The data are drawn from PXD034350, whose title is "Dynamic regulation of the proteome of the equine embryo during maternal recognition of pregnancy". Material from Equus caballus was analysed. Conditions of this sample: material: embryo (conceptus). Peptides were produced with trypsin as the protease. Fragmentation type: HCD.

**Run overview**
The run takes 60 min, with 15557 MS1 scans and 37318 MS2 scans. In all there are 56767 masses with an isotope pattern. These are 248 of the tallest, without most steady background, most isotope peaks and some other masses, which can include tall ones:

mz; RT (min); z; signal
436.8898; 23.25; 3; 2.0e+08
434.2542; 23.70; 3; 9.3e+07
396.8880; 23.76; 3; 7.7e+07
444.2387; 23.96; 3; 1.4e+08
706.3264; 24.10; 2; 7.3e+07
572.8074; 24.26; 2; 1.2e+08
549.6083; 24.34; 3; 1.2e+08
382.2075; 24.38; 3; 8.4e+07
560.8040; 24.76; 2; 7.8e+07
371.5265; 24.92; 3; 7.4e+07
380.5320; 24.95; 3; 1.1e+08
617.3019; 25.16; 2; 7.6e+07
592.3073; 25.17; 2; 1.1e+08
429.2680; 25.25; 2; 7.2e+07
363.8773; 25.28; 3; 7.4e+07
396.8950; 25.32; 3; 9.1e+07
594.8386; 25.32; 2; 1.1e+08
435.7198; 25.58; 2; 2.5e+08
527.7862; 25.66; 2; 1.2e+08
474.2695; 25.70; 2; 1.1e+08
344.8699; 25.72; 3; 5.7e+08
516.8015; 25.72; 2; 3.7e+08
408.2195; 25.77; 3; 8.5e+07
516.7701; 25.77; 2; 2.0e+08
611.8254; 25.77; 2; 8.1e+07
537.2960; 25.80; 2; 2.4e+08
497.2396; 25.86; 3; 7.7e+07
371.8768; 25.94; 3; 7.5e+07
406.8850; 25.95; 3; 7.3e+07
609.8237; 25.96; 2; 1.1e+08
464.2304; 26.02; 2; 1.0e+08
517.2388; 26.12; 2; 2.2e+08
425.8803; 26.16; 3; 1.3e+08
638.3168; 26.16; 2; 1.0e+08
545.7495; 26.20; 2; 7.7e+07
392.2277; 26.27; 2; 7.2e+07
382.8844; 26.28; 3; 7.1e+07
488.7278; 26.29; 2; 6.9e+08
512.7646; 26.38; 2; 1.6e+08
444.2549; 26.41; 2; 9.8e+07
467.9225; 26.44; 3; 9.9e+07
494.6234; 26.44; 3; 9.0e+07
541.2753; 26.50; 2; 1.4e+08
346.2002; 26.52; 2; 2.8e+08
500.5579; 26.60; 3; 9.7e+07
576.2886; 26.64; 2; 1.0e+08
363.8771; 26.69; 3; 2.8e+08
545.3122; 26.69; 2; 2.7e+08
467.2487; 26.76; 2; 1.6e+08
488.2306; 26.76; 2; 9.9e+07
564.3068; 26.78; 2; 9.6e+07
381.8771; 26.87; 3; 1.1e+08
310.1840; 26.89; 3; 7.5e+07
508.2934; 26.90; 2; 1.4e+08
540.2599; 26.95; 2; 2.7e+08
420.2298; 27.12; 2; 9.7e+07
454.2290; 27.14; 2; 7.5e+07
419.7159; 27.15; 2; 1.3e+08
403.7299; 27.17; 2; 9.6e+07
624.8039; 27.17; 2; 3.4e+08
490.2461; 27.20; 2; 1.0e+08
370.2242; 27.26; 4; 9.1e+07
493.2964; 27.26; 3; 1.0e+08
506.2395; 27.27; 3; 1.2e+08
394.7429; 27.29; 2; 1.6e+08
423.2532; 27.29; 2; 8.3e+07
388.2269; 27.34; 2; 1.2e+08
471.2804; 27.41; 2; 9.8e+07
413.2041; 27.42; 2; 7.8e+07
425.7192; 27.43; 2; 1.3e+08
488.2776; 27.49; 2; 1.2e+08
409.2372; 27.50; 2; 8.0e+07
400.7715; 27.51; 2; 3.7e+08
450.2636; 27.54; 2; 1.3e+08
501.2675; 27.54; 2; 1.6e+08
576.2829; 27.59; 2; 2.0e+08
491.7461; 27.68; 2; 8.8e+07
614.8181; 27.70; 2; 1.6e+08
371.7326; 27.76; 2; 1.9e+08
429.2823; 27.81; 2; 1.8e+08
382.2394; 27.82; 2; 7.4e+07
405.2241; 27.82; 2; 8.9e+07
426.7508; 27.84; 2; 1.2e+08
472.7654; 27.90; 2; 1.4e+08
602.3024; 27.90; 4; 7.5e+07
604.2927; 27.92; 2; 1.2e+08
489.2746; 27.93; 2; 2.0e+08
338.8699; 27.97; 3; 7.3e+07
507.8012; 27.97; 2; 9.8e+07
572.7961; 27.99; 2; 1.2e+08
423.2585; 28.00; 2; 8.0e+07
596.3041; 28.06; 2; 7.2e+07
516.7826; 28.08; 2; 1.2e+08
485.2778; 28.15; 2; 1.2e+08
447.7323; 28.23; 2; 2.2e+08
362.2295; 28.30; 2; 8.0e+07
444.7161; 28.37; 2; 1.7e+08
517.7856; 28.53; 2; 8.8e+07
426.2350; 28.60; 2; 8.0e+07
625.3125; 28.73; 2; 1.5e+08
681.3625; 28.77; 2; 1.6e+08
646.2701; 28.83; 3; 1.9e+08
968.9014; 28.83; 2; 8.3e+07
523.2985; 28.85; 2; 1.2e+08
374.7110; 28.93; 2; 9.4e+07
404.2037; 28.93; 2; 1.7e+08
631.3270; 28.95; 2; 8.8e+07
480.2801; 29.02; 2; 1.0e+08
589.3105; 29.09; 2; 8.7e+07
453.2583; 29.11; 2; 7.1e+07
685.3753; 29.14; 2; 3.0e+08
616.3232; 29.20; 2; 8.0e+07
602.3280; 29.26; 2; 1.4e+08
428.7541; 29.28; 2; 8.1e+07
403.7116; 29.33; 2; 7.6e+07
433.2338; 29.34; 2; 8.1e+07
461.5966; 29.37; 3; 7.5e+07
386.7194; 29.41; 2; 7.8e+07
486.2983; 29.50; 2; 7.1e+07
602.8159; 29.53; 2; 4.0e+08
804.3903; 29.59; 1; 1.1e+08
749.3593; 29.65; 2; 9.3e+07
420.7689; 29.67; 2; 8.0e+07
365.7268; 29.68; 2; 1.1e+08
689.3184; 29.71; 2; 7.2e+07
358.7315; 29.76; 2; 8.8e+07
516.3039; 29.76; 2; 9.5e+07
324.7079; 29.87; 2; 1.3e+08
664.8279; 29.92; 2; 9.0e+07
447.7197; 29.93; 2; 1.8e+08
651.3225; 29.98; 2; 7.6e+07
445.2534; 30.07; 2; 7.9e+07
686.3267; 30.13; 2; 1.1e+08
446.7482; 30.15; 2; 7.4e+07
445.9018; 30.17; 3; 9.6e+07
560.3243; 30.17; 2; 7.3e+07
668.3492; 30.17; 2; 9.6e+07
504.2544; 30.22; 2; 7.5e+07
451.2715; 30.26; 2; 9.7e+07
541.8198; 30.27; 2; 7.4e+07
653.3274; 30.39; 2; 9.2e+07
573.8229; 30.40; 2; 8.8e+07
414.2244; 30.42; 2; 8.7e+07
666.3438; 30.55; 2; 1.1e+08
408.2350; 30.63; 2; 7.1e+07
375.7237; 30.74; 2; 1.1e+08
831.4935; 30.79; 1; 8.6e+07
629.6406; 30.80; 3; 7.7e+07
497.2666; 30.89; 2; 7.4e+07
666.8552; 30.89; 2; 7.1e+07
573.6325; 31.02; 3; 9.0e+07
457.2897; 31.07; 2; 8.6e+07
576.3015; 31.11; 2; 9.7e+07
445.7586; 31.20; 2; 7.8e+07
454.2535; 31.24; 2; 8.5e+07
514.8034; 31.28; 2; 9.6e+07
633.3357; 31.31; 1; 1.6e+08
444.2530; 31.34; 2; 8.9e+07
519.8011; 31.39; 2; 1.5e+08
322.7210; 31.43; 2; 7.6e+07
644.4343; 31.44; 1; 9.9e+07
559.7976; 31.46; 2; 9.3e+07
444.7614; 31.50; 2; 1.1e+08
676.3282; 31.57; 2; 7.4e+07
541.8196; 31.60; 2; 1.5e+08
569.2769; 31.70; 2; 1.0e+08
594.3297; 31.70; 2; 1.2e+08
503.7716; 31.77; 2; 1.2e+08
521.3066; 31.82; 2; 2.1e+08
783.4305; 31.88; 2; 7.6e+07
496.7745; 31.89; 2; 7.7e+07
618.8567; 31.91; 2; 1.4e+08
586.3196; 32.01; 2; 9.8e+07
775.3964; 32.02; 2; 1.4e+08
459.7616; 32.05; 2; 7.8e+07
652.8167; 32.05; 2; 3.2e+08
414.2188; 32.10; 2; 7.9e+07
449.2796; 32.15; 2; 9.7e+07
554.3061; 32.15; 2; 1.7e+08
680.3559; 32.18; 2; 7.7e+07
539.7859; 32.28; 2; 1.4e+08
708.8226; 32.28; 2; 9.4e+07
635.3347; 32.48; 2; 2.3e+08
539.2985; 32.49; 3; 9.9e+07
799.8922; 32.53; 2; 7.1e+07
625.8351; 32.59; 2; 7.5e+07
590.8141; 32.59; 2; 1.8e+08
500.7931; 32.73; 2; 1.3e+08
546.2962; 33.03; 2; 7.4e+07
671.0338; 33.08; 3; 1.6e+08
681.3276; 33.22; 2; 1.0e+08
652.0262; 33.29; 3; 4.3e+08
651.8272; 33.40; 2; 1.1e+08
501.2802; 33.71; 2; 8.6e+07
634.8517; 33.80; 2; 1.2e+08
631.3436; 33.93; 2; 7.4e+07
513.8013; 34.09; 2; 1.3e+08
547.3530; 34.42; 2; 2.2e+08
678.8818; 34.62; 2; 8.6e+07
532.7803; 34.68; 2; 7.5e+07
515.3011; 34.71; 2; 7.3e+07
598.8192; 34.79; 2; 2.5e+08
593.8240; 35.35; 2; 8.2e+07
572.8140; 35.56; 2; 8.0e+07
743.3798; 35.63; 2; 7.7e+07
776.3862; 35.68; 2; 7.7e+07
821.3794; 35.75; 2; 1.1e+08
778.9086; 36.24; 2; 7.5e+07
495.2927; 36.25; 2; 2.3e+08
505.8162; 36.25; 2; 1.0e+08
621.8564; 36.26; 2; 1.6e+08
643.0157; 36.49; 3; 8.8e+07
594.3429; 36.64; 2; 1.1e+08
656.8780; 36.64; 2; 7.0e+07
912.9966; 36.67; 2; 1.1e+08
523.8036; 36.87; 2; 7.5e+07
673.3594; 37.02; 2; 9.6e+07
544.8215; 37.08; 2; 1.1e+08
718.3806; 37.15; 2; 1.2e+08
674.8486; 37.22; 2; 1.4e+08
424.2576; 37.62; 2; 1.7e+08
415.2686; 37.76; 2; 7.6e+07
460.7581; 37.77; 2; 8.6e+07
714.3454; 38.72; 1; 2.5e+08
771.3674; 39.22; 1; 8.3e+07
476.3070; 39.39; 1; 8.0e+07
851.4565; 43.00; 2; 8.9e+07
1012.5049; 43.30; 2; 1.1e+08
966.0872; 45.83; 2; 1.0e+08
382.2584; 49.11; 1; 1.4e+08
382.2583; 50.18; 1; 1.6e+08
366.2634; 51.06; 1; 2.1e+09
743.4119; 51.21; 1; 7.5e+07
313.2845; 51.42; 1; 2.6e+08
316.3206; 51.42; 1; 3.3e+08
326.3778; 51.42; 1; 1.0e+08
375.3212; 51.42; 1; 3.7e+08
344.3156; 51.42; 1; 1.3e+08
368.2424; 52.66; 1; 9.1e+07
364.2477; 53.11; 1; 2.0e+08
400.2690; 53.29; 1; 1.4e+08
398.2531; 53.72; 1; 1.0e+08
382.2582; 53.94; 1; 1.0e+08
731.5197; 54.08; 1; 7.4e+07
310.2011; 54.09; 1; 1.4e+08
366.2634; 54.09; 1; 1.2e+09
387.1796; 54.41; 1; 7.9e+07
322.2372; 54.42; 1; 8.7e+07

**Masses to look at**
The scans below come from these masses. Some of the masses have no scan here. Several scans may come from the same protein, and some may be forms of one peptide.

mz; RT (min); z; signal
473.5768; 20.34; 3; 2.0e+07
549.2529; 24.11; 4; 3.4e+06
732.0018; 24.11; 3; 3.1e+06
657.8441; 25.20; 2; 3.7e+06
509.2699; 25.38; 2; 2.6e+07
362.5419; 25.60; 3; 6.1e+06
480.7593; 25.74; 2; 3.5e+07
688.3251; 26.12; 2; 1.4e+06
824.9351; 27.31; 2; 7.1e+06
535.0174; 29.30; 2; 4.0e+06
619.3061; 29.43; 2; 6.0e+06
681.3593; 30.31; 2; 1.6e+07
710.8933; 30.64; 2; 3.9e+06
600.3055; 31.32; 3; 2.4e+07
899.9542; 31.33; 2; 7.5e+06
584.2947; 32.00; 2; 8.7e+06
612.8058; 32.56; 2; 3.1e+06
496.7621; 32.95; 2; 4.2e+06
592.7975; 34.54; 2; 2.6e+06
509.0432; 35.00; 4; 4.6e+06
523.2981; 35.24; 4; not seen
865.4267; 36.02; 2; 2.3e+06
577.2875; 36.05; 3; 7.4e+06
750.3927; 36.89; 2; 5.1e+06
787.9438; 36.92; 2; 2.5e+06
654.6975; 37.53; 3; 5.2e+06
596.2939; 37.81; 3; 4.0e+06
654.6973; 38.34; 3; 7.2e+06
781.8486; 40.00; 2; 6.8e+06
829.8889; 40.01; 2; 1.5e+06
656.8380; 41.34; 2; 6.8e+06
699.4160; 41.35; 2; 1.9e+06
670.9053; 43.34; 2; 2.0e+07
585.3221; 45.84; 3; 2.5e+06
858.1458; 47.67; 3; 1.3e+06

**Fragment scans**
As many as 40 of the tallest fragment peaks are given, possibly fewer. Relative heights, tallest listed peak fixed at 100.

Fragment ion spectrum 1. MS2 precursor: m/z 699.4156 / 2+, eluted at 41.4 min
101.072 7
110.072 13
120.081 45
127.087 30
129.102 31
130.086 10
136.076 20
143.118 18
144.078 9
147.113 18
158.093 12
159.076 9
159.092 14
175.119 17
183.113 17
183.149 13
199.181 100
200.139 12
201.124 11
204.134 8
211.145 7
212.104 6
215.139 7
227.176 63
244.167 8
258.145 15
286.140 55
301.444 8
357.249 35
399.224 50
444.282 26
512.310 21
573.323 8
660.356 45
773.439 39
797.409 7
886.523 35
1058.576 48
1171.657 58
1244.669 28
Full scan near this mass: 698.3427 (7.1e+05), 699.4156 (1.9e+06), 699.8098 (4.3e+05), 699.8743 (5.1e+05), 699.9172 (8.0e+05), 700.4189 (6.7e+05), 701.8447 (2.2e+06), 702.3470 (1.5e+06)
Peptide matches:
#1 IILD[Carbamidomethyl]LISESPIK: highly likely, 90%
Protein: Heterogeneous nuclear ribonucleoprotein K (HNRNPK, F6Q4Q1)
Peaks accounted for: 199.181 [a2], 227.176 [b2], 1171.657 [y10], 286.140 [internal-LD[Carbamidomethyl]], 399.224 [internal-ILD[Carbamidomethyl]], 1058.576 [y9], 660.356 [y6], 773.439 [y7], 886.523 [y8], 357.249 [y3], 129.102 [y1-18], 444.282 [y4], 512.310 [b4], 147.113 [y1], 183.113 [internal-IS-18], 258.145 [internal-LD[Carbamidomethyl]-28], 183.149 [internal-PI-28], 201.124 [internal-IS], 130.086 [y1-17], 573.323 [y5], 211.145 [internal-PI]

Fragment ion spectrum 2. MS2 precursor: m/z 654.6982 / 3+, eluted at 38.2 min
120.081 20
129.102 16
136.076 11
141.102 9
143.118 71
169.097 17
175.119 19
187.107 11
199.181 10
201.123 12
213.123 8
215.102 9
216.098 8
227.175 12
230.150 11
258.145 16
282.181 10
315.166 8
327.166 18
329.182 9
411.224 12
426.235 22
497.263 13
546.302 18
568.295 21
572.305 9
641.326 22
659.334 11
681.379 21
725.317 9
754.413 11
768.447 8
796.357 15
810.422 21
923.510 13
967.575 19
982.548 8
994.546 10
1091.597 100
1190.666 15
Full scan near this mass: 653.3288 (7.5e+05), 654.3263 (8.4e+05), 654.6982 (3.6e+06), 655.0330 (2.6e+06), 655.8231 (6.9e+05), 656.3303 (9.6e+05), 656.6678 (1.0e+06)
Peptide matches:
#1 [Carbamidomethyl]-ISSVQSIVPALEIANAHR: more likely than not, 70%
Protein: 60 kDa heat shock protein, mitochondrial (HSPD1, A0A9L0S8L8), if the peptide is right
Peaks accounted for: 1091.597 [y10], 143.118 [a1], 641.326 [b6-18], 426.235 [b4-18], 681.379 [y6], 810.422 [y7], 568.295 [y5], 175.119 [y1], 327.166 [b3-18], 546.302 [y10^2], 169.097 [internal-PA], 258.145 [b2], 1190.666 [y11], 497.263 [y4], 923.510 [y8], 201.123 [internal-SI], 411.224 [internal-PALE], 187.107 [internal-SV], 754.413 [b7-18], 230.150 [a2], 659.334 [b6], 994.546 [y9], 282.181 [internal-PAL], 141.102 [internal-PA-28], 572.305 [b5], 329.182 [internal-QSI], 216.098 [internal-QS], 315.166 [internal-SVQ]

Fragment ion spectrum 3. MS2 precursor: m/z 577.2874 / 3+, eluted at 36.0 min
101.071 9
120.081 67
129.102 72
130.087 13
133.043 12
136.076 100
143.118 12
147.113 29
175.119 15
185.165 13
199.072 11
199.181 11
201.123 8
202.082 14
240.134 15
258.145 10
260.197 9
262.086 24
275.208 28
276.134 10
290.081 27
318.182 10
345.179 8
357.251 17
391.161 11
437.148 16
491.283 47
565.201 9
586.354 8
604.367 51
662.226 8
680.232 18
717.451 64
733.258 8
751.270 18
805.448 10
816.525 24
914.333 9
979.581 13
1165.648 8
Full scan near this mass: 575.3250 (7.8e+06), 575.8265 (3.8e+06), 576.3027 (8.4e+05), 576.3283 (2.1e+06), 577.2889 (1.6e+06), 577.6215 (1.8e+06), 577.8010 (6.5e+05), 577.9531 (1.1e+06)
Peptide matches:
#1 C[Carbamidomethyl]EFQDAYVLLSEKK: almost certain, 99%
Protein: 60 kDa heat shock protein, mitochondrial (HSPD1, A0A9L0S8L8)
Peaks accounted for: 136.076 [imm Y], 129.102 [y1-18], 120.081 [imm F], 717.451 [y6], 604.367 [y5], 491.283 [y4], 147.113 [y1], 275.208 [y2], 290.081 [b2], 816.525 [y7], 262.086 [a2], 751.270 [b6], 680.232 [b5], 437.148 [b3], 240.134 [internal-EK-18], 979.581 [y8], 130.087 [y1-17], 133.043 [a1], 391.161 [internal-FQD], 276.134 [internal-FQ], 258.145 [internal-EK], 914.333 [b7], 565.201 [b4], 101.071 [imm Q], 345.179 [internal-SEK], 1165.648 [y10], 662.226 [b5-18], 201.123 [internal-LS], 586.354 [y5-18], 733.258 [b6-18]

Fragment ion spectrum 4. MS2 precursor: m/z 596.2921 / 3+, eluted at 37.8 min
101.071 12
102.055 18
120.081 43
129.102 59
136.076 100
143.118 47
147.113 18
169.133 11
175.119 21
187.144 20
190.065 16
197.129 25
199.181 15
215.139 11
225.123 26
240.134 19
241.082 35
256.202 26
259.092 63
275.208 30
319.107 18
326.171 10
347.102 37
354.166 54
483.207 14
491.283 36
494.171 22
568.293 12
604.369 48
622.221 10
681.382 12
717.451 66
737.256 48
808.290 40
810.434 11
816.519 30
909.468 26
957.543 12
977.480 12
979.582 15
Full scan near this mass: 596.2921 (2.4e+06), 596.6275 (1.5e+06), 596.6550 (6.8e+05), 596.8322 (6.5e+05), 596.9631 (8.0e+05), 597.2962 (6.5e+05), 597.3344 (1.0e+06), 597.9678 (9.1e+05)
Compared with scan 3, the neutral mass is about 57.01 Da heavier. Recurring here: scan 3's y1, y2, y4, y5, y6, y7 and y8. Moved by the same mass: that scan's b2 to 347.102, b3 to 494.171, b5 to 737.256, b6 to 808.290.
Peptide matches:
#1 [Carbamidomethyl]-C[Carbamidomethyl]EFQDAYVLLSEKK: more likely than not, 70%
Protein: 60 kDa heat shock protein, mitochondrial (HSPD1, A0A9L0S8L8), if the peptide is right
Peaks accounted for: 136.076 [imm Y], 717.451 [y6], 129.102 [y1-18], 604.369 [y5], 737.256 [b5], 120.081 [imm F], 808.290 [b6], 347.102 [b2], 491.283 [y4], 816.519 [y7], 275.208 [y2], 494.171 [b3], 319.107 [a2], 102.055 [imm E], 147.113 [y1], 190.065 [a1], 979.582 [y8], 101.071 [imm Q]

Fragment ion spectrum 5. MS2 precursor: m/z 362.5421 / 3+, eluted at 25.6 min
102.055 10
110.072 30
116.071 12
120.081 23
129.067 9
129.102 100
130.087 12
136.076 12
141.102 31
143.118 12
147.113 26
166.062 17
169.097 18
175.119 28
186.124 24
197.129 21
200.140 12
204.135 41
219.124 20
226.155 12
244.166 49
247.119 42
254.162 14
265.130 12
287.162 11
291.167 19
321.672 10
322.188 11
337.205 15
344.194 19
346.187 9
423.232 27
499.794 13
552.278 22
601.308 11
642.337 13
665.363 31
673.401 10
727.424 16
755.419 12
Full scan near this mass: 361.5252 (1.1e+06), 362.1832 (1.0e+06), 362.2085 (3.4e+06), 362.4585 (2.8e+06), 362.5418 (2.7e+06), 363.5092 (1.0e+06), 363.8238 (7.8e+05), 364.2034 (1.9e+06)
Peptide matches:
#1 SPRPYQLPK: highly likely, 90%
Protein: Tripeptidyl-peptidase 1 (TPP1, F6TJX5)
Peaks accounted for: 129.102 [y1-18], 244.166 [y2], 147.113 [y1], 499.794 [y8^2], 226.155 [y2-18], 136.076 [imm Y], 130.087 [y1-17], 601.308 [b5]

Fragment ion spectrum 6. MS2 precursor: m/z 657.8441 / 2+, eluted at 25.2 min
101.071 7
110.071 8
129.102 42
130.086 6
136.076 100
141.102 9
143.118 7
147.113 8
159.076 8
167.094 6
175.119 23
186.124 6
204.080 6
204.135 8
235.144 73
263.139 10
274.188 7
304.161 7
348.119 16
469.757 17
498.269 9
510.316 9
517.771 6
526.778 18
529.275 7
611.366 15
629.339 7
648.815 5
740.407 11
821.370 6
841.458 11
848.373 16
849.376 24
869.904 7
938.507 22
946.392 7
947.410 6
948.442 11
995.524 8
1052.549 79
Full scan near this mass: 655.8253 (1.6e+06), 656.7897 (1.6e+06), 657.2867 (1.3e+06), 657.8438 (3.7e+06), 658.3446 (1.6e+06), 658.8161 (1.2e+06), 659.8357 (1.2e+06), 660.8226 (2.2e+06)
Peptide matches:
#1 YVGGPTETHVVR: almost certain, 99%
Protein: Tripeptidyl-peptidase 1 (TPP1, F6TJX5)
Peaks accounted for: 136.076 [imm Y], 1052.549 [y10], 235.144 [a2], 175.119 [y1], 938.507 [y8], 526.778 [y10^2], 469.757 [y8^2], 611.366 [y5], 841.458 [y7], 740.407 [y6], 263.139 [b2], 510.316 [y4], 498.269 [y9^2], 995.524 [y9], 110.071 [imm H], 274.188 [y2], 517.771 [y10-18^2]

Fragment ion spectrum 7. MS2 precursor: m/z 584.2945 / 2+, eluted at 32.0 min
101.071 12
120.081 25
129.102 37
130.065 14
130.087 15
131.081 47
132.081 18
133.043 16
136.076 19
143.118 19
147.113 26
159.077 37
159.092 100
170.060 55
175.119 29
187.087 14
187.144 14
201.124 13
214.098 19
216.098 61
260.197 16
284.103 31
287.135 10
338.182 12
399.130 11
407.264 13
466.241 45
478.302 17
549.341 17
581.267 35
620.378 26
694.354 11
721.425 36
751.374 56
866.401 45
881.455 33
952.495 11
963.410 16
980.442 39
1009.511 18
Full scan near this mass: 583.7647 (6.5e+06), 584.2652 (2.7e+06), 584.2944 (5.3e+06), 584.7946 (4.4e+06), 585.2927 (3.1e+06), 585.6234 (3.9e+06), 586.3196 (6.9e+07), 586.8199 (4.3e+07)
Peptide matches:
#1 SAGAC[Carbamidomethyl]TAAAFLK: almost certain, 99%
Protein: Cytosol aminopeptidase (LAP3, A0A3Q2HRL1)
Peaks accounted for: 216.098 [b3], 131.081 [a2], 129.102 [y1-18], 159.077 [b2], 721.425 [y7], 881.455 [y8], 147.113 [y1], 620.378 [y6], 120.081 [imm F], 1009.511 [y10], 478.302 [y4], 549.341 [y5], 260.197 [y2], 133.043 [imm C(cam)], 130.087 [y1-17], 407.264 [y3], 952.495 [y9], 287.135 [b4]

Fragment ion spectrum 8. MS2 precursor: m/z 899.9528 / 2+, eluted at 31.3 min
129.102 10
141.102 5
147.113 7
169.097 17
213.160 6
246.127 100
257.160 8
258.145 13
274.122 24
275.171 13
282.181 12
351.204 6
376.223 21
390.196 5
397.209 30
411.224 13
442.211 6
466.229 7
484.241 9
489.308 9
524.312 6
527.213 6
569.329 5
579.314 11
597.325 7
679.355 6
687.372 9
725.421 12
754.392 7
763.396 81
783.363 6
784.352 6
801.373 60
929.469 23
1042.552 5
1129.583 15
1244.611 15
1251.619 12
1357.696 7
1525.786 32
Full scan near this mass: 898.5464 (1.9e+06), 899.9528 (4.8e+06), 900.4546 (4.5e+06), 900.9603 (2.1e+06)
Peptide matches:
#1 C[Carbamidomethyl]IPALDSIKPANEDQK: almost certain, 99%
Protein: 60 kDa heat shock protein, mitochondrial (HSPD1, A0A9L0S8L8)
Peaks accounted for: 246.127 [a2], 763.396 [y14^2], 801.373 [y7], 1525.786 [y14], 397.209 [internal-PALD], 274.122 [b2], 929.469 [y8], 169.097 [internal-PA], 1244.611 [y11], 1129.583 [y10], 275.171 [y2], 258.145 [y2-17], 282.181 [internal-IPA], 129.102 [y1-18], 484.241 [internal-PALDS], 257.160 [y2-18], 597.325 [internal-PALDSI], 754.392 [y14-18^2], 147.113 [y1], 1357.696 [y12], 442.211 [b4], 784.352 [y7-17], 783.363 [y7-18], 527.213 [internal-PANED], 679.355 [y12^2], 141.102 [internal-PA-28], 1042.552 [y9], 390.196 [y3]

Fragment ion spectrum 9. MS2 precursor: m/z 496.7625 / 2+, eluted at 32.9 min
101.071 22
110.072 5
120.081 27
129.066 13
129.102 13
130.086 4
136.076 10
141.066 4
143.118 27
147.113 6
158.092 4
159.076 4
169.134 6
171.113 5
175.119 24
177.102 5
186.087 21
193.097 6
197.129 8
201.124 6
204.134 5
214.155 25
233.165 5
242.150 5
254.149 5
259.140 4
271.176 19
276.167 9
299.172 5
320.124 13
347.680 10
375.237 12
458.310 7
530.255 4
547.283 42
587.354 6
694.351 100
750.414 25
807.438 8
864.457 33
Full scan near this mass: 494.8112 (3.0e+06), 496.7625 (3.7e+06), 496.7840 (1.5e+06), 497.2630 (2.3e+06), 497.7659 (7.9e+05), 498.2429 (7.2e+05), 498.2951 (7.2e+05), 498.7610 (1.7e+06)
Peptide matches:
#1 GAGLFD[Carbamidomethyl]VTR: highly likely, 90%
Protein: Tripeptidyl-peptidase 1 (TPP1, F6TJX5)
Peaks accounted for: 694.351 [y5], 547.283 [y4], 864.457 [y7], 120.081 [imm F], 143.118 [internal-GL-28], 175.119 [y1], 101.071 [a2], 186.087 [b3], 271.176 [a4], 320.124 [internal-FD[Carbamidomethyl]], 129.066 [b2], 375.237 [y3], 347.680 [y5^2], 276.167 [y2], 807.438 [y6], 201.124 [internal-VT], 242.150 [internal-AGL], 171.113 [internal-GL], 299.172 [b4], 158.092 [a3], 259.140 [y2-17], 530.255 [y4-17]

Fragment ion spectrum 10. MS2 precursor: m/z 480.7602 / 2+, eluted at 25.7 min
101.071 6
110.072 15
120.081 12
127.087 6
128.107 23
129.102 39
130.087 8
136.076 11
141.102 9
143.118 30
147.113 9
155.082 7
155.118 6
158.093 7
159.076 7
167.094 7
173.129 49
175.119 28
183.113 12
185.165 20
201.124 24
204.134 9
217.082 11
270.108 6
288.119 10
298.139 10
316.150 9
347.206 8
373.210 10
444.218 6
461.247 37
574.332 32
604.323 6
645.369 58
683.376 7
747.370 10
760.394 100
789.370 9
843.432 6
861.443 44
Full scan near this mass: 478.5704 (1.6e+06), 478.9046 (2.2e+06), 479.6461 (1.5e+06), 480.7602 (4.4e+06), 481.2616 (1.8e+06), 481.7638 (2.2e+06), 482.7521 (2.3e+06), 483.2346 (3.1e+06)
Peptide matches:
#1 VTDALNATR: almost certain, 99%
Protein: 60 kDa heat shock protein, mitochondrial (HSPD1, A0A9L0S8L8)
Peaks accounted for: 760.394 [y7], 645.369 [y6], 173.129 [a2], 861.443 [y8], 461.247 [y4], 574.332 [y5], 175.119 [y1], 201.124 [b2], 183.113 [b2-18], 217.082 [internal-TD], 288.119 [internal-TDA], 298.139 [b3-18], 316.150 [b3], 347.206 [y3], 158.093 [y1-17], 444.218 [y4-17], 843.432 [y8-18], 270.108 [internal-TDA-18]

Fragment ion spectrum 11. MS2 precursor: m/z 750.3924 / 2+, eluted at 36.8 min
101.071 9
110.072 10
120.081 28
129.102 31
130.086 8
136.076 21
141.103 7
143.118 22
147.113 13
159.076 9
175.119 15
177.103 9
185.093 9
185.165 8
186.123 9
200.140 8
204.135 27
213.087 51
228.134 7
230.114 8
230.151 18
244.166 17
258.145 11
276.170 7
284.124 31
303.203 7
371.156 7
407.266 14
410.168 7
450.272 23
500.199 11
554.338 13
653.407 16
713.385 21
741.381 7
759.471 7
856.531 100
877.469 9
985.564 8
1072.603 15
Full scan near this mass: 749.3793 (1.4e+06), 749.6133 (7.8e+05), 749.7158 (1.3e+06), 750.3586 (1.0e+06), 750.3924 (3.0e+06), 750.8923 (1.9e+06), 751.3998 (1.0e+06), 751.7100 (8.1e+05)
Peptide matches:
#1 GSPDASEPPLVFVGK: almost certain, 99%
Protein: Cytosol aminopeptidase (LAP3, A0A3Q2HRL1)
Peaks accounted for: 856.531 [y8], 284.124 [internal-PDA], 129.102 [y1-18], 120.081 [imm F], 204.135 [y2], 450.272 [y4], 653.407 [internal-PPLVFV], 1072.603 [y10], 407.266 [internal-PPLV], 147.113 [y1], 554.338 [internal-PPLVF], 500.199 [internal-PDASE], 186.123 [y2-18], 985.564 [y9], 130.086 [y1-17], 303.203 [y3], 371.156 [internal-SPDA], 759.471 [y7], 741.381 [parent-18^2], 410.168 [b5-18]

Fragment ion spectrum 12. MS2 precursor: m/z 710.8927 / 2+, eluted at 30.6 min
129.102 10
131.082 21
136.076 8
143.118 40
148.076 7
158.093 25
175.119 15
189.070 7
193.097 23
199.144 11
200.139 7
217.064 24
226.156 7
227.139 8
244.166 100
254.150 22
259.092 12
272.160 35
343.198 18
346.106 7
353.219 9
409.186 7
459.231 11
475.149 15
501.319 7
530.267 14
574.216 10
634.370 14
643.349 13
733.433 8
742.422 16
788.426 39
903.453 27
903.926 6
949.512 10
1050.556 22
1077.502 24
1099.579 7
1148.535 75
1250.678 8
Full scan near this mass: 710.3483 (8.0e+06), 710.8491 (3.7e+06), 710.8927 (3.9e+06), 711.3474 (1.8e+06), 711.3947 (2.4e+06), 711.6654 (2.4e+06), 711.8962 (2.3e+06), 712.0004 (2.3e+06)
Peptide matches:
#1 [Carbamidomethyl]-ITVTSEVPFSKR: highly likely, 85%
Protein: Large ribosomal subunit protein eL22 (RPL22, A0A9L0RBY0)
Peaks accounted for: 244.166 [a2], 143.118 [a1], 272.160 [b2], 158.093 [y1-17], 1050.556 [y9], 254.150 [b2-18], 175.119 [y1], 634.370 [y5], 949.512 [y8], 353.219 [b3-18], 733.433 [y6], 1250.678 [y11]

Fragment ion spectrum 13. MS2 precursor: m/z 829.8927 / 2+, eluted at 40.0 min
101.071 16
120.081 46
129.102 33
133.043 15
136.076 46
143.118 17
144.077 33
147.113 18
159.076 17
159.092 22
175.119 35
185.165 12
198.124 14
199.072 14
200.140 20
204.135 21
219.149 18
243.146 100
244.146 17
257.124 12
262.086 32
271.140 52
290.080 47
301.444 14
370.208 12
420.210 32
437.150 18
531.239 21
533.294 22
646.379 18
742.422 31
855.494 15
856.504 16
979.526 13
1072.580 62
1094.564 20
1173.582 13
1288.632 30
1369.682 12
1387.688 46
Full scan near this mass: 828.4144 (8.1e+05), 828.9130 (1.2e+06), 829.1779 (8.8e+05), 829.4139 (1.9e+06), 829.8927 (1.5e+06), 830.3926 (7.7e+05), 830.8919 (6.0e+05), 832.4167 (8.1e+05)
Relative to scan 3, the neutral mass is about 71.07 Da lighter. Recurring here: scan 3's b2, b3 and y1. Shifted by that mass: that scan's y4 to 420.210 (y3 here), y5 to 533.294 (y4 here), y6 to 646.379 (y5 here), y10 to 1094.564 (y9 here).
Peptide matches:
#1 C[Carbamidomethyl]EFQDAYVLLSE[Carbamidomethyl]K: more likely than not, 75%
Protein: 60 kDa heat shock protein, mitochondrial (HSPD1, A0A9L0S8L8), if the peptide is right
Peaks accounted for: 290.080 [b2], 136.076 [imm Y], 120.081 [imm F], 129.102 [y1-18], 262.086 [a2], 420.210 [y3], 533.294 [y4], 1094.564 [y9], 437.150 [b3], 646.379 [y5], 147.113 [y1], 101.071 [imm Q], 133.043 [a1]

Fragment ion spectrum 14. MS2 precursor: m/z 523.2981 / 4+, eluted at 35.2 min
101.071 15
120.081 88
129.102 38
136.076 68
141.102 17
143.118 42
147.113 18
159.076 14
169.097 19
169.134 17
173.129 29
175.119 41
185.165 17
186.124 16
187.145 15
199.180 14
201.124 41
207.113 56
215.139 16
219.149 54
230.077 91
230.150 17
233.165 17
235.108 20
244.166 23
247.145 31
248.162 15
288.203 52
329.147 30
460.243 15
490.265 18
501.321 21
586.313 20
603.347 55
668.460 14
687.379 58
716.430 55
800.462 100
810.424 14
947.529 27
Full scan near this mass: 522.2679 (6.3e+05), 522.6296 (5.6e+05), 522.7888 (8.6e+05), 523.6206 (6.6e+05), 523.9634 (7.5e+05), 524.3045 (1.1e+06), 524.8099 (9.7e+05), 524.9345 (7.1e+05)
Peptide matches: unidentified

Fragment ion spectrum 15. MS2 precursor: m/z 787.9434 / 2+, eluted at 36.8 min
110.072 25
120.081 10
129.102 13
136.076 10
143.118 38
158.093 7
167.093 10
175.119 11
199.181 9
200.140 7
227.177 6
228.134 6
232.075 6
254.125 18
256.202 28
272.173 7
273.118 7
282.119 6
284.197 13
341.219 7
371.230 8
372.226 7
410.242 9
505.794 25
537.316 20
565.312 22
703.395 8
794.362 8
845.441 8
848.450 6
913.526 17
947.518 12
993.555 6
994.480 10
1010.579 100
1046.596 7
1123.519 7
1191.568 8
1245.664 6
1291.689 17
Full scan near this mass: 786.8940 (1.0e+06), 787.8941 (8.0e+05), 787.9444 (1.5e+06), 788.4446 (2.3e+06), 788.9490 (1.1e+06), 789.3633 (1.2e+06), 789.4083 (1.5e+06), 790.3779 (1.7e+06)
Peptide matches:
#1 [Carbamidomethyl]-ILSGHPPLGFLNPR: more likely than not, 70%
Protein: Tripeptidyl-peptidase 1 (TPP1, F6TJX5), if the peptide is right
Peaks accounted for: 1010.579 [y9], 143.118 [a1], 256.202 [a2], 505.794 [y9^2], 110.072 [imm H], 565.312 [b5], 537.316 [a5], 1291.689 [y12], 913.526 [y8], 284.197 [b2], 175.119 [y1], 120.081 [imm F], 410.242 [b4-18], 371.230 [b3], 703.395 [y6], 272.173 [y2], 158.093 [y1-17], 200.140 [internal-LN-28], 993.555 [y9-17], 228.134 [internal-LN], 282.119 [internal-SGH]

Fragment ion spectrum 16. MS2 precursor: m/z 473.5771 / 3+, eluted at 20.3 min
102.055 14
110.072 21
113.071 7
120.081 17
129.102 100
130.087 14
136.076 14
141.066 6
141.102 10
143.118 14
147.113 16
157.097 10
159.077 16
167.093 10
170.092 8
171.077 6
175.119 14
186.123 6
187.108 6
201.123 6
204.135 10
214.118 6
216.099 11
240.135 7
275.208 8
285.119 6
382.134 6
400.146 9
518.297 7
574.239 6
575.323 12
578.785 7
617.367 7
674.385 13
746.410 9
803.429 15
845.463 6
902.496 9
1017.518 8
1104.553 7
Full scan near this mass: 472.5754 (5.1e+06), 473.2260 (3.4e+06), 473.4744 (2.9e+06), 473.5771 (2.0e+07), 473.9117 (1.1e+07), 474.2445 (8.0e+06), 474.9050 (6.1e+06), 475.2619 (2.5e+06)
Peptide matches: none found

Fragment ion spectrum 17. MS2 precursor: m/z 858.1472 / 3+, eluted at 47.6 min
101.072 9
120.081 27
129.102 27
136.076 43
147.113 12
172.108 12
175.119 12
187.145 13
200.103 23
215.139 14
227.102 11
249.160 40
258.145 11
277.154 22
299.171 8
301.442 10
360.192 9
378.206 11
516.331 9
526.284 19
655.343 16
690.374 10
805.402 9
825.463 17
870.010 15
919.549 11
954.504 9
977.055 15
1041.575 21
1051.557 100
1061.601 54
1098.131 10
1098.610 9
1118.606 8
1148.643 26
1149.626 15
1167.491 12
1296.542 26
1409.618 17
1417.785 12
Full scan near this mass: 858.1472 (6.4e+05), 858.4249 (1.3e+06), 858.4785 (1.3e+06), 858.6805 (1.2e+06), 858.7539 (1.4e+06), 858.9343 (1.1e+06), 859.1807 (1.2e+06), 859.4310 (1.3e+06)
Peptide matches:
#1 YLTLEDVAELVRPSPLTLSTVQK: highly likely, 90%
Protein: Tripeptidyl-peptidase 1 (TPP1, F6TJX5)
Peaks accounted for: 136.076 [imm Y], 249.160 [a2], 129.102 [y1-18], 1148.643 [y21^2], 277.154 [b2], 1041.575 [y19^2], 870.010 [y16^2], 1149.626 [b21^2], 977.055 [y18^2], 147.113 [y1], 378.206 [b3], 258.145 [y2-17], 919.549 [y17^2], 1098.131 [y20^2], 360.192 [b3-18], 101.072 [imm Q]

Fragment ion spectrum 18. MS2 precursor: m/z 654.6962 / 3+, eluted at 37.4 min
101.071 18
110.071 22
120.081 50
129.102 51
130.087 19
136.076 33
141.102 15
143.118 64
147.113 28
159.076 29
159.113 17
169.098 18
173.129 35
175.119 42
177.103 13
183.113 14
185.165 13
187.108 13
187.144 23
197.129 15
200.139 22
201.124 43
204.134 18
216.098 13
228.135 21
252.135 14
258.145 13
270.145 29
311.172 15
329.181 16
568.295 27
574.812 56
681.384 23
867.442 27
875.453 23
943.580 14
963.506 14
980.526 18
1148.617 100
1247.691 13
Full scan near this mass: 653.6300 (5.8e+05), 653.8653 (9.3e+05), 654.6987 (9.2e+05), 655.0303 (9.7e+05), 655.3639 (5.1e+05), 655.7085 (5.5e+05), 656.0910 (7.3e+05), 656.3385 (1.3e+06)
Peptide matches:
#1 ISSVQSIVPALE[Carbamidomethyl]IANAHR: about even, 40%
Protein: 60 kDa heat shock protein, mitochondrial (HSPD1, A0A9L0S8L8), if the peptide is right
Peaks accounted for: 1148.617 [y10], 574.812 [y10^2], 201.124 [b2], 175.119 [y1], 173.129 [a2], 270.145 [b3-18], 867.442 [y7], 568.295 [y5], 681.384 [y6], 200.139 [internal-VQ-28], 110.071 [imm H], 228.135 [internal-VQ], 169.098 [internal-PA], 980.526 [y8], 101.071 [imm Q], 159.113 [internal-SV-28], 329.181 [internal-QSI], 141.102 [internal-PA-28], 197.129 [internal-VP], 311.172 [internal-QSI-18], 963.506 [y8-17], 183.113 [b2-18], 1247.691 [y11], 187.108 [internal-SV], 216.098 [internal-QS]

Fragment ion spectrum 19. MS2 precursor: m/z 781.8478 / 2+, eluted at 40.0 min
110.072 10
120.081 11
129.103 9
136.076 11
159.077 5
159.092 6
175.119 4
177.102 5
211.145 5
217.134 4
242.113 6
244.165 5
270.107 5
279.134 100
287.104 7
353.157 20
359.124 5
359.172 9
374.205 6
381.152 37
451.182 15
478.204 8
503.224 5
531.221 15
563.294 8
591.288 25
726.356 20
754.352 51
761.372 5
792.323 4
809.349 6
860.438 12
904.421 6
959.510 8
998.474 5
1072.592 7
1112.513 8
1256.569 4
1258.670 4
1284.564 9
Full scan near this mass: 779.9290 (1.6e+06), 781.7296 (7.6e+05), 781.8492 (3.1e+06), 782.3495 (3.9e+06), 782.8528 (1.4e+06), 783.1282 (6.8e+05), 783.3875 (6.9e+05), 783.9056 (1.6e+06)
Peptide matches:
#1 DAGHPLYPFND[Carbamidomethyl]PY: highly likely, 90%
Protein: Aldo-keto reductase family 1 member A1 (AKR1A1, K9K2L1)
Peaks accounted for: 279.134 [y2], 754.352 [b7], 381.152 [b4], 591.288 [b6], 353.157 [a4], 726.356 [a7], 451.182 [y3], 531.221 [internal-PFND[Carbamidomethyl]], 136.076 [imm Y], 120.081 [imm F], 110.072 [imm H], 1284.564 [b11], 359.172 [internal-PFN], 563.294 [a6], 1112.513 [b10], 478.204 [b5], 809.349 [y6], 242.113 [internal-D[Carbamidomethyl]P-28], 374.205 [internal-PLY], 998.474 [b9], 211.145 [internal-PL], 159.077 [a2], 270.107 [internal-D[Carbamidomethyl]P], 792.323 [y6-17], 1256.569 [a11]

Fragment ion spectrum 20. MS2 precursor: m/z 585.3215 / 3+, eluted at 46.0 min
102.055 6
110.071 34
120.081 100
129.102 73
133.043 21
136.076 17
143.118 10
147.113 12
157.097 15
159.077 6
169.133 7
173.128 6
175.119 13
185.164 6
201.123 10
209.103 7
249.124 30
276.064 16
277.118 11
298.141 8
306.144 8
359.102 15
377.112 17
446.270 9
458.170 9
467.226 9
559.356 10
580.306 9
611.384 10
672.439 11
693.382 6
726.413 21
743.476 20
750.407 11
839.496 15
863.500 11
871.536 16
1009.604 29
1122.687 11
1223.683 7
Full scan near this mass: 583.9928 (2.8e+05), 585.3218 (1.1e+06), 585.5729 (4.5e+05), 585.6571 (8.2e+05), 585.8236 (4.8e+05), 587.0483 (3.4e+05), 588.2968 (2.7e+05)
Peptide matches:
#1 GVC[Carbamidomethyl]DTVLGLLDTHLIK: highly likely, 90%
Protein: Palmitoyltransferase (SFN, F7CIM1)
Peaks accounted for: 129.102 [a2], 110.071 [imm H], 1009.604 [y9], 133.043 [imm C(cam)], 726.413 [y6], 377.112 [internal-C[Carbamidomethyl]DT], 839.496 [y7], 359.102 [internal-C[Carbamidomethyl]DT-18], 157.097 [b2], 147.113 [y1], 1122.687 [y10], 611.384 [y5], 467.226 [internal-LDTH]

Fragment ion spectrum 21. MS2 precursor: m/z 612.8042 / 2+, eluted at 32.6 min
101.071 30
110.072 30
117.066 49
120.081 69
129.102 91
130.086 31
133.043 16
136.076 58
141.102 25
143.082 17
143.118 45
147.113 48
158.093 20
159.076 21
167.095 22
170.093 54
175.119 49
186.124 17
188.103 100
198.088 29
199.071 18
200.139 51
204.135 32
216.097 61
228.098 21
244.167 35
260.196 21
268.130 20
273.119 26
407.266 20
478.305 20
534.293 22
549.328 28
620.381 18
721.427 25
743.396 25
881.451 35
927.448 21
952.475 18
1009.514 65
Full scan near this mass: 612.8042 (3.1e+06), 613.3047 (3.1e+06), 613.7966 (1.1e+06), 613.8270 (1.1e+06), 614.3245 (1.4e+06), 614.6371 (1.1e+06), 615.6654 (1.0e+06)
Compared with scan 7, this peptide measures about 57.02 Da heavier. Shared peaks include scan 7's y2, y3, y4, y6, y7, y8, y9 and y10. Moved by the same mass: scan 7's b2 to 216.097, b3 to 273.119.
Peptide matches:
#1 [Carbamidomethyl]-SAGAC[Carbamidomethyl]TAAAFLK: about even, 60%
Protein: Cytosol aminopeptidase (LAP3, A0A3Q2HRL1), if the peptide is right
Peaks accounted for: 188.103 [a2], 129.102 [y1-18], 120.081 [imm F], 1009.514 [y10], 216.097 [b2], 117.066 [a1], 147.113 [y1], 881.451 [y8], 130.086 [y1-17], 198.088 [b2-18], 273.119 [b3], 721.427 [y7], 260.196 [y2], 407.266 [y3], 478.305 [y4], 620.381 [y6], 952.475 [y9], 143.082 [internal-AA], 133.043 [imm C(cam)]

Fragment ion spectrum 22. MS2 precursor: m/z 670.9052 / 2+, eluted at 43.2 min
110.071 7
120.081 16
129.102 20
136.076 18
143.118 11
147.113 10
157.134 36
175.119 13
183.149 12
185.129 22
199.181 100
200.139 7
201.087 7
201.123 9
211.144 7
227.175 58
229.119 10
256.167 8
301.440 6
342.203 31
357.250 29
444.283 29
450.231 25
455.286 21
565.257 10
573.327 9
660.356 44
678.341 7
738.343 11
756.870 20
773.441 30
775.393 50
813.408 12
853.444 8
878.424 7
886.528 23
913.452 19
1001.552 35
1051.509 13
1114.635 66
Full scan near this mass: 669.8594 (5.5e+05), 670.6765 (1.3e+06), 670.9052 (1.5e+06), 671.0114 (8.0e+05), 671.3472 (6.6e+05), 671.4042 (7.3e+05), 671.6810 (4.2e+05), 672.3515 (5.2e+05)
Relative to scan 1, this peptide measures about 57.02 Da lighter. Recurring here: scan 1's b2, y1, y3, y4, y5, y6, y7 and y8. Shifted by that mass: scan 1's b4 to 455.286, y9 to 1001.552, y10 to 1114.635.
Peptide matches:
#1 IILDLISESPIK: almost certain, 99%
Protein: Heterogeneous nuclear ribonucleoprotein K (HNRNPK, F6Q4Q1)
Peaks accounted for: 199.181 [a2], 1114.635 [y10], 227.175 [b2], 660.356 [y6], 1001.552 [y9], 342.203 [internal-ILD], 773.441 [y7], 357.250 [y3], 444.283 [y4], 886.528 [y8], 455.286 [b4], 129.102 [y1-18], 183.149 [internal-PI-28], 147.113 [y1], 229.119 [internal-LD], 201.123 [internal-IS], 573.327 [y5], 211.144 [internal-PI]

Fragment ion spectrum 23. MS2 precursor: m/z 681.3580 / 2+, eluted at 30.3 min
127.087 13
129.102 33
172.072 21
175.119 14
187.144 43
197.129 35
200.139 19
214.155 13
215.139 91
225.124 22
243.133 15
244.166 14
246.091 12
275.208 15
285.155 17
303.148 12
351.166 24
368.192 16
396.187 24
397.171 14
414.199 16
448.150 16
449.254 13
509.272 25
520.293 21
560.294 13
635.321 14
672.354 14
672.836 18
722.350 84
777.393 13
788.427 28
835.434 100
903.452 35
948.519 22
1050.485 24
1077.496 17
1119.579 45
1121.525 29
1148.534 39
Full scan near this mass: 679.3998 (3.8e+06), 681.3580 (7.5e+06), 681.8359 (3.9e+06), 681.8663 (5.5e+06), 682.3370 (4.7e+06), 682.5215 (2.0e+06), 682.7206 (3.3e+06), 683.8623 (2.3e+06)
Peptide matches:
#1 EIGNIISDAMK[Carbamyl]K: more likely than not, 80%
Protein: 60 kDa heat shock protein, mitochondrial (HSPD1, A0A9L0S8L8), if the peptide is right
Peaks accounted for: 835.434 [y7], 215.139 [a2], 722.350 [y6], 1119.579 [y10], 129.102 [y1-18], 509.272 [b5-18], 396.187 [b4-18], 948.519 [y8], 225.124 [b2-18], 172.072 [internal-GN], 520.293 [y4], 285.155 [internal-IGN], 414.199 [b4], 243.133 [b2], 672.354 [parent-18^2], 635.321 [y5], 397.171 [b4-17], 449.254 [y3], 560.294 [y10^2], 303.148 [internal-MK[Carbamyl]]

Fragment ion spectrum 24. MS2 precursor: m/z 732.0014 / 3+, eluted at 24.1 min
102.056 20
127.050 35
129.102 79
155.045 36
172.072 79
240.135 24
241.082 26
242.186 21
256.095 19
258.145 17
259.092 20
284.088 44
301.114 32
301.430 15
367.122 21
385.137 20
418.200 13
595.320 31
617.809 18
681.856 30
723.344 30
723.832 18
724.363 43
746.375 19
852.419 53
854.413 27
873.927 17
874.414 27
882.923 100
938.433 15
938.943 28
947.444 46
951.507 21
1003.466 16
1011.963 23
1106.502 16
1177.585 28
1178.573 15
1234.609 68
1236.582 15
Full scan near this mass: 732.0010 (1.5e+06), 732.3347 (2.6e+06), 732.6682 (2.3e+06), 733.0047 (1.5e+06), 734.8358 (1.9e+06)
Peptide matches:
#1 GNEEGSEEKGPEVQEYREK: almost certain, 99%
Protein: Palmitoyltransferase (SFN, F7CIM1)
Peaks accounted for: 882.923 [y15^2], 129.102 [y1-18], 172.072 [b2], 1234.609 [y10], 852.419 [y6], 947.444 [y16^2], 284.088 [b3-17], 724.363 [y5], 155.045 [b2-17], 301.114 [b3], 595.320 [y4], 681.856 [y11^2], 1177.585 [y9], 854.413 [y14^2], 874.414 [y15-17^2], 241.082 [internal-EE-18], 1011.963 [y17^2], 259.092 [internal-EE], 102.056 [imm E], 746.375 [y12^2], 617.809 [y10^2], 873.927 [y15-18^2], 258.145 [y2-18], 938.433 [y16-18^2], 418.200 [y6-17^2]

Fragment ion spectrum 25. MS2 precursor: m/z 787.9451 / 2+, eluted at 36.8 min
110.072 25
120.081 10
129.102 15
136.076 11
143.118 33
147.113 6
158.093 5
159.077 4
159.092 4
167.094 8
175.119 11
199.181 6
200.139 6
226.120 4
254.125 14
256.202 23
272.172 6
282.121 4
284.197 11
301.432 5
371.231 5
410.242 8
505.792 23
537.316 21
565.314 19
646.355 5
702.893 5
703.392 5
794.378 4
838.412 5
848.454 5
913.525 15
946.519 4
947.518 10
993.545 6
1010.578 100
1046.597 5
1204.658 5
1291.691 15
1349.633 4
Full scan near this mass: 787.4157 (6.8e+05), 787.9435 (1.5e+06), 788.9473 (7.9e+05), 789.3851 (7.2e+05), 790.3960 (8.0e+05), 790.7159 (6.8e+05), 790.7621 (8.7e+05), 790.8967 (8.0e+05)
Peptide matches:
#1 [Carbamidomethyl]-ILSGHPPLGFLNPR: highly likely, 90%
Protein: Tripeptidyl-peptidase 1 (TPP1, F6TJX5)
Peaks accounted for: 1010.578 [y9], 143.118 [a1], 110.072 [imm H], 505.792 [y9^2], 256.202 [a2], 537.316 [a5], 565.314 [b5], 1291.691 [y12], 913.525 [y8], 284.197 [b2], 175.119 [y1], 120.081 [imm F], 410.242 [b4-18], 272.172 [y2], 993.545 [y9-17], 703.392 [y6], 158.093 [y1-17], 1204.658 [y11], 371.231 [b3], 702.893 [y13^2], 282.121 [internal-SGH]

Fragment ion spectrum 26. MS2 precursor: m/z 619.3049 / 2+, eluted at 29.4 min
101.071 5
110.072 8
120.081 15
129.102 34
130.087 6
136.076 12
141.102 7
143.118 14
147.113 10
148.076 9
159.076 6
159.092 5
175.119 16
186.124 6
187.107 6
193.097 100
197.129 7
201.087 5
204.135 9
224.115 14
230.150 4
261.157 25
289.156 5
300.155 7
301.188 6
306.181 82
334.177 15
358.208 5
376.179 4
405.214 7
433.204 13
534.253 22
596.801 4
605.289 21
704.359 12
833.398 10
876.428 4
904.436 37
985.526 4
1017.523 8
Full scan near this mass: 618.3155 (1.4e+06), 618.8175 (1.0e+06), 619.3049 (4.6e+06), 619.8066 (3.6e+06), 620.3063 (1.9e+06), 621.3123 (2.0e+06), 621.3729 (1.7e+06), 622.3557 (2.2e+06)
Peptide matches:
#1 [Carbamidomethyl]-YLAEVATGDNK: more likely than not, 80%
Protein: Palmitoyltransferase (SFN, F7CIM1), if the peptide is right
Peaks accounted for: 193.097 [a1], 306.181 [a2], 904.436 [y9], 129.102 [y1-18], 261.157 [y2], 534.253 [b4], 605.289 [y6], 334.177 [b2], 433.204 [y4], 704.359 [b6], 136.076 [imm Y], 147.113 [y1], 833.398 [y8], 1017.523 [y10], 300.155 [internal-AEV], 405.214 [b3], 159.076 [internal-TG], 130.087 [y1-17], 201.087 [internal-AE], 376.179 [y3]

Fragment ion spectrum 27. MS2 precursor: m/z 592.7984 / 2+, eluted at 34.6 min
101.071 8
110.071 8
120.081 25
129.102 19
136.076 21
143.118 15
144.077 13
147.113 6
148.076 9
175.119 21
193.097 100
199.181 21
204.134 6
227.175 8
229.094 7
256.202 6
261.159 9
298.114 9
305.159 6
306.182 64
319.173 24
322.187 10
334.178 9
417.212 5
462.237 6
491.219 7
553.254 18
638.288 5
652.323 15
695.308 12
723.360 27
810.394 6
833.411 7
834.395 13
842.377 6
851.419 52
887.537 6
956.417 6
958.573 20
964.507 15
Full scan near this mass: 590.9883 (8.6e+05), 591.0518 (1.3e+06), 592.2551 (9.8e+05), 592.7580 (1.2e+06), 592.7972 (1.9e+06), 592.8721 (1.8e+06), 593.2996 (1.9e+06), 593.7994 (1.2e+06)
Peptide matches:
#1 [Carbamidomethyl]-LYQADGYAVK: less likely, 30%
Protein: Clusterin associated protein 1 (CLUAP1, A0A9L0T8S5), if the peptide is right
Peaks accounted for: 306.182 [a2], 851.419 [y8], 723.360 [y7], 136.076 [imm Y], 129.102 [y1-18], 143.118 [a1], 652.323 [y6], 834.395 [y8-17], 334.178 [b2], 101.071 [imm Q], 833.411 [y8-18], 462.237 [b3], 147.113 [y1], 417.212 [y8-18^2]

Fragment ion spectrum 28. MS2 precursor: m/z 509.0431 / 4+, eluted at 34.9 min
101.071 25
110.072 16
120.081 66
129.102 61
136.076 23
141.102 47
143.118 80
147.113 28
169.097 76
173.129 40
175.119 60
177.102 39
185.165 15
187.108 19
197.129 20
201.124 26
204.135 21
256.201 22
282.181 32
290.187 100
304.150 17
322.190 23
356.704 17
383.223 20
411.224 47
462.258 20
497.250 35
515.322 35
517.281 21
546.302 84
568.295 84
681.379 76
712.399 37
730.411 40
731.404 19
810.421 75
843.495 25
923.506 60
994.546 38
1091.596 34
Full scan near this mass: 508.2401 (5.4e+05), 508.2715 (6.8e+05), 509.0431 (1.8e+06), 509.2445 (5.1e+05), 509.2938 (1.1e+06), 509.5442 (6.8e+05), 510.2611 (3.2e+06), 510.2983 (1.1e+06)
Peptide matches:
#1 KISSVQSIVPALEIANAHR: almost certain, 99%
Protein: 60 kDa heat shock protein, mitochondrial (HSPD1, A0A9L0S8L8)
Peaks accounted for: 568.295 [y5], 546.302 [y10^2], 681.379 [y6], 169.097 [internal-PA], 810.421 [y7], 175.119 [y1], 923.506 [y8], 141.102 [internal-PA-28], 411.224 [internal-PALE], 730.411 [b7], 173.129 [internal-IS-28], 994.546 [y9], 712.399 [b7-18], 515.322 [b5], 1091.596 [y10], 282.181 [internal-PAL], 201.124 [internal-IS], 101.071 [imm Q], 843.495 [b8], 322.190 [b6^2], 462.258 [y8^2], 197.129 [internal-VP], 187.108 [internal-SV], 356.704 [b7-18^2], 110.072 [imm H]

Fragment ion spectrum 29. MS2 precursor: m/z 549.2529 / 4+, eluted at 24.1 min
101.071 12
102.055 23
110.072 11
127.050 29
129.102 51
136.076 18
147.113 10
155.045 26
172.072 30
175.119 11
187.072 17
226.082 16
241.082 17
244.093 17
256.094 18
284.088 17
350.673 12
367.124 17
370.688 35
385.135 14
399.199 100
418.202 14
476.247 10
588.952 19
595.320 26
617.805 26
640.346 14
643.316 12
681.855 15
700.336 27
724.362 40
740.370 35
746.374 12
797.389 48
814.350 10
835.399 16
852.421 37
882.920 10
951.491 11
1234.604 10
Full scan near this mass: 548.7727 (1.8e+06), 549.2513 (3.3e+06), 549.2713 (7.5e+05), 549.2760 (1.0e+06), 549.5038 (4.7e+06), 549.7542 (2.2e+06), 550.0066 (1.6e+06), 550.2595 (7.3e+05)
Same neutral mass as scan 24, at another charge and at about the same time. The peaks in common include scan 24's y4, y5, y6, y10, y10^2, y11^2, y12^2 and y15^2.
Peptide matches:
#1 GNEEGSEEKGPEVQEYREK: almost certain, 99%
Protein: Palmitoyltransferase (SFN, F7CIM1)
Peaks accounted for: 129.102 [y1-18], 724.362 [y5], 852.421 [y6], 172.072 [b2], 617.805 [y10^2], 155.045 [b2-17], 595.320 [y4], 102.055 [imm E], 588.952 [y15^3], 136.076 [imm Y], 284.088 [b3-17], 835.399 [y6-17], 681.855 [y11^2], 418.202 [y6-17^2], 101.071 [imm Q], 746.374 [y12^2], 951.491 [y7], 882.920 [y15^2], 1234.604 [y10], 476.247 [y7^2], 147.113 [y1]

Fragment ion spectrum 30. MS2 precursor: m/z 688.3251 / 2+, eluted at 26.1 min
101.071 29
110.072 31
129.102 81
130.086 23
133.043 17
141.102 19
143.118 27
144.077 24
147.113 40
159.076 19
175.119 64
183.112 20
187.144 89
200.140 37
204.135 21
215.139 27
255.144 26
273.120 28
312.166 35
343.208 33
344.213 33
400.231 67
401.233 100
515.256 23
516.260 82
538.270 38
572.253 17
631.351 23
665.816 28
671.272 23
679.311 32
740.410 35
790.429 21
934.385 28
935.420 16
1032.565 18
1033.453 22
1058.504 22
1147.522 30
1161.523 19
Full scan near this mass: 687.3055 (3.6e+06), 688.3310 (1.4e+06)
Peptide matches:
#1 TIQVD[Carbamidomethyl]NTDAEGR: less likely, 15%
#2 TIQVDNTD[Carbamidomethyl]AEGR: less likely, 15%
#3 TIQVDNTDAE[Carbamidomethyl]GR: less likely, 10%
The site of the modification is ambiguous.
Protein: Cytosol aminopeptidase (LAP3, A0A3Q2HRL1), if the peptide is right
Fragments explained for the first candidate: 187.144 [a2], 175.119 [y1], 101.071 [imm Q], 934.385 [y8], 215.139 [b2], 1033.453 [y9], 1161.523 [y10], 572.253 [y10-18^2]

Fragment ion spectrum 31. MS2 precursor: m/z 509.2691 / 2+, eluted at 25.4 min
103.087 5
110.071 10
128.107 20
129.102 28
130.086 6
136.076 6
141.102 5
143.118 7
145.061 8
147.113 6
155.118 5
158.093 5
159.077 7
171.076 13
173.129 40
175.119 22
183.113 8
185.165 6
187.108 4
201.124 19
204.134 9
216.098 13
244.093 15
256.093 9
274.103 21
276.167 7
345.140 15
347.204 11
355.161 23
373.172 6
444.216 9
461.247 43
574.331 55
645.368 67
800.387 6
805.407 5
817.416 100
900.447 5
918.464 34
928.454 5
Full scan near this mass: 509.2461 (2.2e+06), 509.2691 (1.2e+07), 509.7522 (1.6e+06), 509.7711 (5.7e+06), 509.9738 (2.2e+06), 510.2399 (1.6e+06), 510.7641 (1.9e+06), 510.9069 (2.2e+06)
Compared with scan 10, this peptide measures about 57.02 Da heavier. Shared peaks include scan 10's b2, y1, y3, y4, y5 and y6. Shifted by that mass: that scan's b3 to 373.172, y7 to 817.416, y8 to 918.464.
Peptide matches:
#1 VTD[Carbamidomethyl]ALNATR: highly likely, 90%
Protein: 60 kDa heat shock protein, mitochondrial (HSPD1, A0A9L0S8L8)
Peaks accounted for: 817.416 [y7], 645.368 [y6], 574.331 [y5], 461.247 [y4], 173.129 [a2], 918.464 [y8], 355.161 [b3-18], 175.119 [y1], 274.103 [internal-TD[Carbamidomethyl]], 201.124 [b2], 244.093 [internal-D[Carbamidomethyl]A], 345.140 [internal-TD[Carbamidomethyl]A], 216.098 [internal-D[Carbamidomethyl]A-28], 347.204 [y3], 256.093 [internal-TD[Carbamidomethyl]-18], 183.113 [b2-18], 276.167 [y2], 373.172 [b3], 800.387 [y7-17], 900.447 [y8-18], 158.093 [y1-17]

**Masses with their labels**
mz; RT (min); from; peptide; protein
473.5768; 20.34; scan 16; no label; -
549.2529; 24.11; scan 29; GNEEGSEEKGPEVQEYREK; SFN
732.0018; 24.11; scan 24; GNEEGSEEKGPEVQEYREK; SFN
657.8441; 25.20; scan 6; YVGGPTETHVVR; TPP1
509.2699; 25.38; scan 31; VTD[Carbamidomethyl]ALNATR; HSPD1
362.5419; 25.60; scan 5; SPRPYQLPK; TPP1
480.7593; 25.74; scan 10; VTDALNATR; HSPD1
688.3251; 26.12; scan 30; TIQVD[Carbamidomethyl]NTDAEGR (only a guess); LAP3, if the peptide is right
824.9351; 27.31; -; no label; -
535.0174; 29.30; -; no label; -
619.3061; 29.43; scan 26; [Carbamidomethyl]-YLAEVATGDNK (uncertain); SFN, if the peptide is right
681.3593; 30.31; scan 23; EIGNIISDAMK[Carbamyl]K (uncertain); HSPD1, if the peptide is right
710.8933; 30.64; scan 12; [Carbamidomethyl]-ITVTSEVPFSKR; RPL22
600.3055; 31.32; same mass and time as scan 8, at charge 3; C[Carbamidomethyl]IPALDSIKPANEDQK; HSPD1
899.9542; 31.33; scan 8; C[Carbamidomethyl]IPALDSIKPANEDQK; HSPD1
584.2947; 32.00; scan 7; SAGAC[Carbamidomethyl]TAAAFLK; LAP3
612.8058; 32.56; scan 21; [Carbamidomethyl]-SAGAC[Carbamidomethyl]TAAAFLK (uncertain); LAP3, if the peptide is right
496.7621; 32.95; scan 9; GAGLFD[Carbamidomethyl]VTR; TPP1
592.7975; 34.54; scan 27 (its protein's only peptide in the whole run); [Carbamidomethyl]-LYQADGYAVK (only a guess); CLUAP1, if the peptide is right (rests on one peptide)
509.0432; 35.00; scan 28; KISSVQSIVPALEIANAHR; HSPD1
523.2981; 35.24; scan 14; no label; -
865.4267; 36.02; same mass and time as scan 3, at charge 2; C[Carbamidomethyl]EFQDAYVLLSEKK; HSPD1
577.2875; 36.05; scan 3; C[Carbamidomethyl]EFQDAYVLLSEKK; HSPD1
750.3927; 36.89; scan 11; GSPDASEPPLVFVGK; LAP3
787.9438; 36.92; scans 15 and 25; [Carbamidomethyl]-ILSGHPPLGFLNPR; TPP1
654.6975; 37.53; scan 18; ISSVQSIVPALE[Carbamidomethyl]IANAHR (only a guess); HSPD1, if the peptide is right
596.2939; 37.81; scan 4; [Carbamidomethyl]-C[Carbamidomethyl]EFQDAYVLLSEKK (uncertain); HSPD1, if the peptide is right
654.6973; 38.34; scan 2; [Carbamidomethyl]-ISSVQSIVPALEIANAHR (uncertain); HSPD1, if the peptide is right
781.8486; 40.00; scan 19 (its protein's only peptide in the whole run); DAGHPLYPFND[Carbamidomethyl]PY; AKR1A1 (rests on one peptide)
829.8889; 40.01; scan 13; C[Carbamidomethyl]EFQDAYVLLSE[Carbamidomethyl]K (uncertain); HSPD1, if the peptide is right
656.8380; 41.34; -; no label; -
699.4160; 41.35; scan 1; IILD[Carbamidomethyl]LISESPIK; HNRNPK
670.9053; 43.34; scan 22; IILDLISESPIK; HNRNPK
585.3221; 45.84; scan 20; GVC[Carbamidomethyl]DTVLGLLDTHLIK; SFN
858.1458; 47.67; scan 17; YLTLEDVAELVRPSPLTLSTVQK; TPP1

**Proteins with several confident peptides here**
- Scans 3, 8, 10, 28 and 31: 4 peptides of 60 kDa heat shock protein, mitochondrial (HSPD1, A0A9L0S8L8). These scans cover residues 251-282, 435-443 and 461-476 of its 587 residues. Scans 2, 4, 13, 18 and 23 may belong here too.
- Scans 5, 6, 9, 17 and 25: 5 peptides of Tripeptidyl-peptidase 1 (TPP1, F6TJX5). These scans cover residues 100-122, 162-182, 518-531 and 537-545 of its 588 residues. Scan 15 may belong here too.
- Scans 7 and 11: 2 peptides of Cytosol aminopeptidase (LAP3, A0A3Q2HRL1). These scans cover residues 294-308 and 484-495 of its 545 residues. Scans 21 and 30 may belong here too.
- Scans 20, 24 and 29: 2 peptides of Palmitoyltransferase (SFN, F7CIM1). These scans cover residues 307-325 and 332-347 of its 486 residues. Scan 26 may belong here too.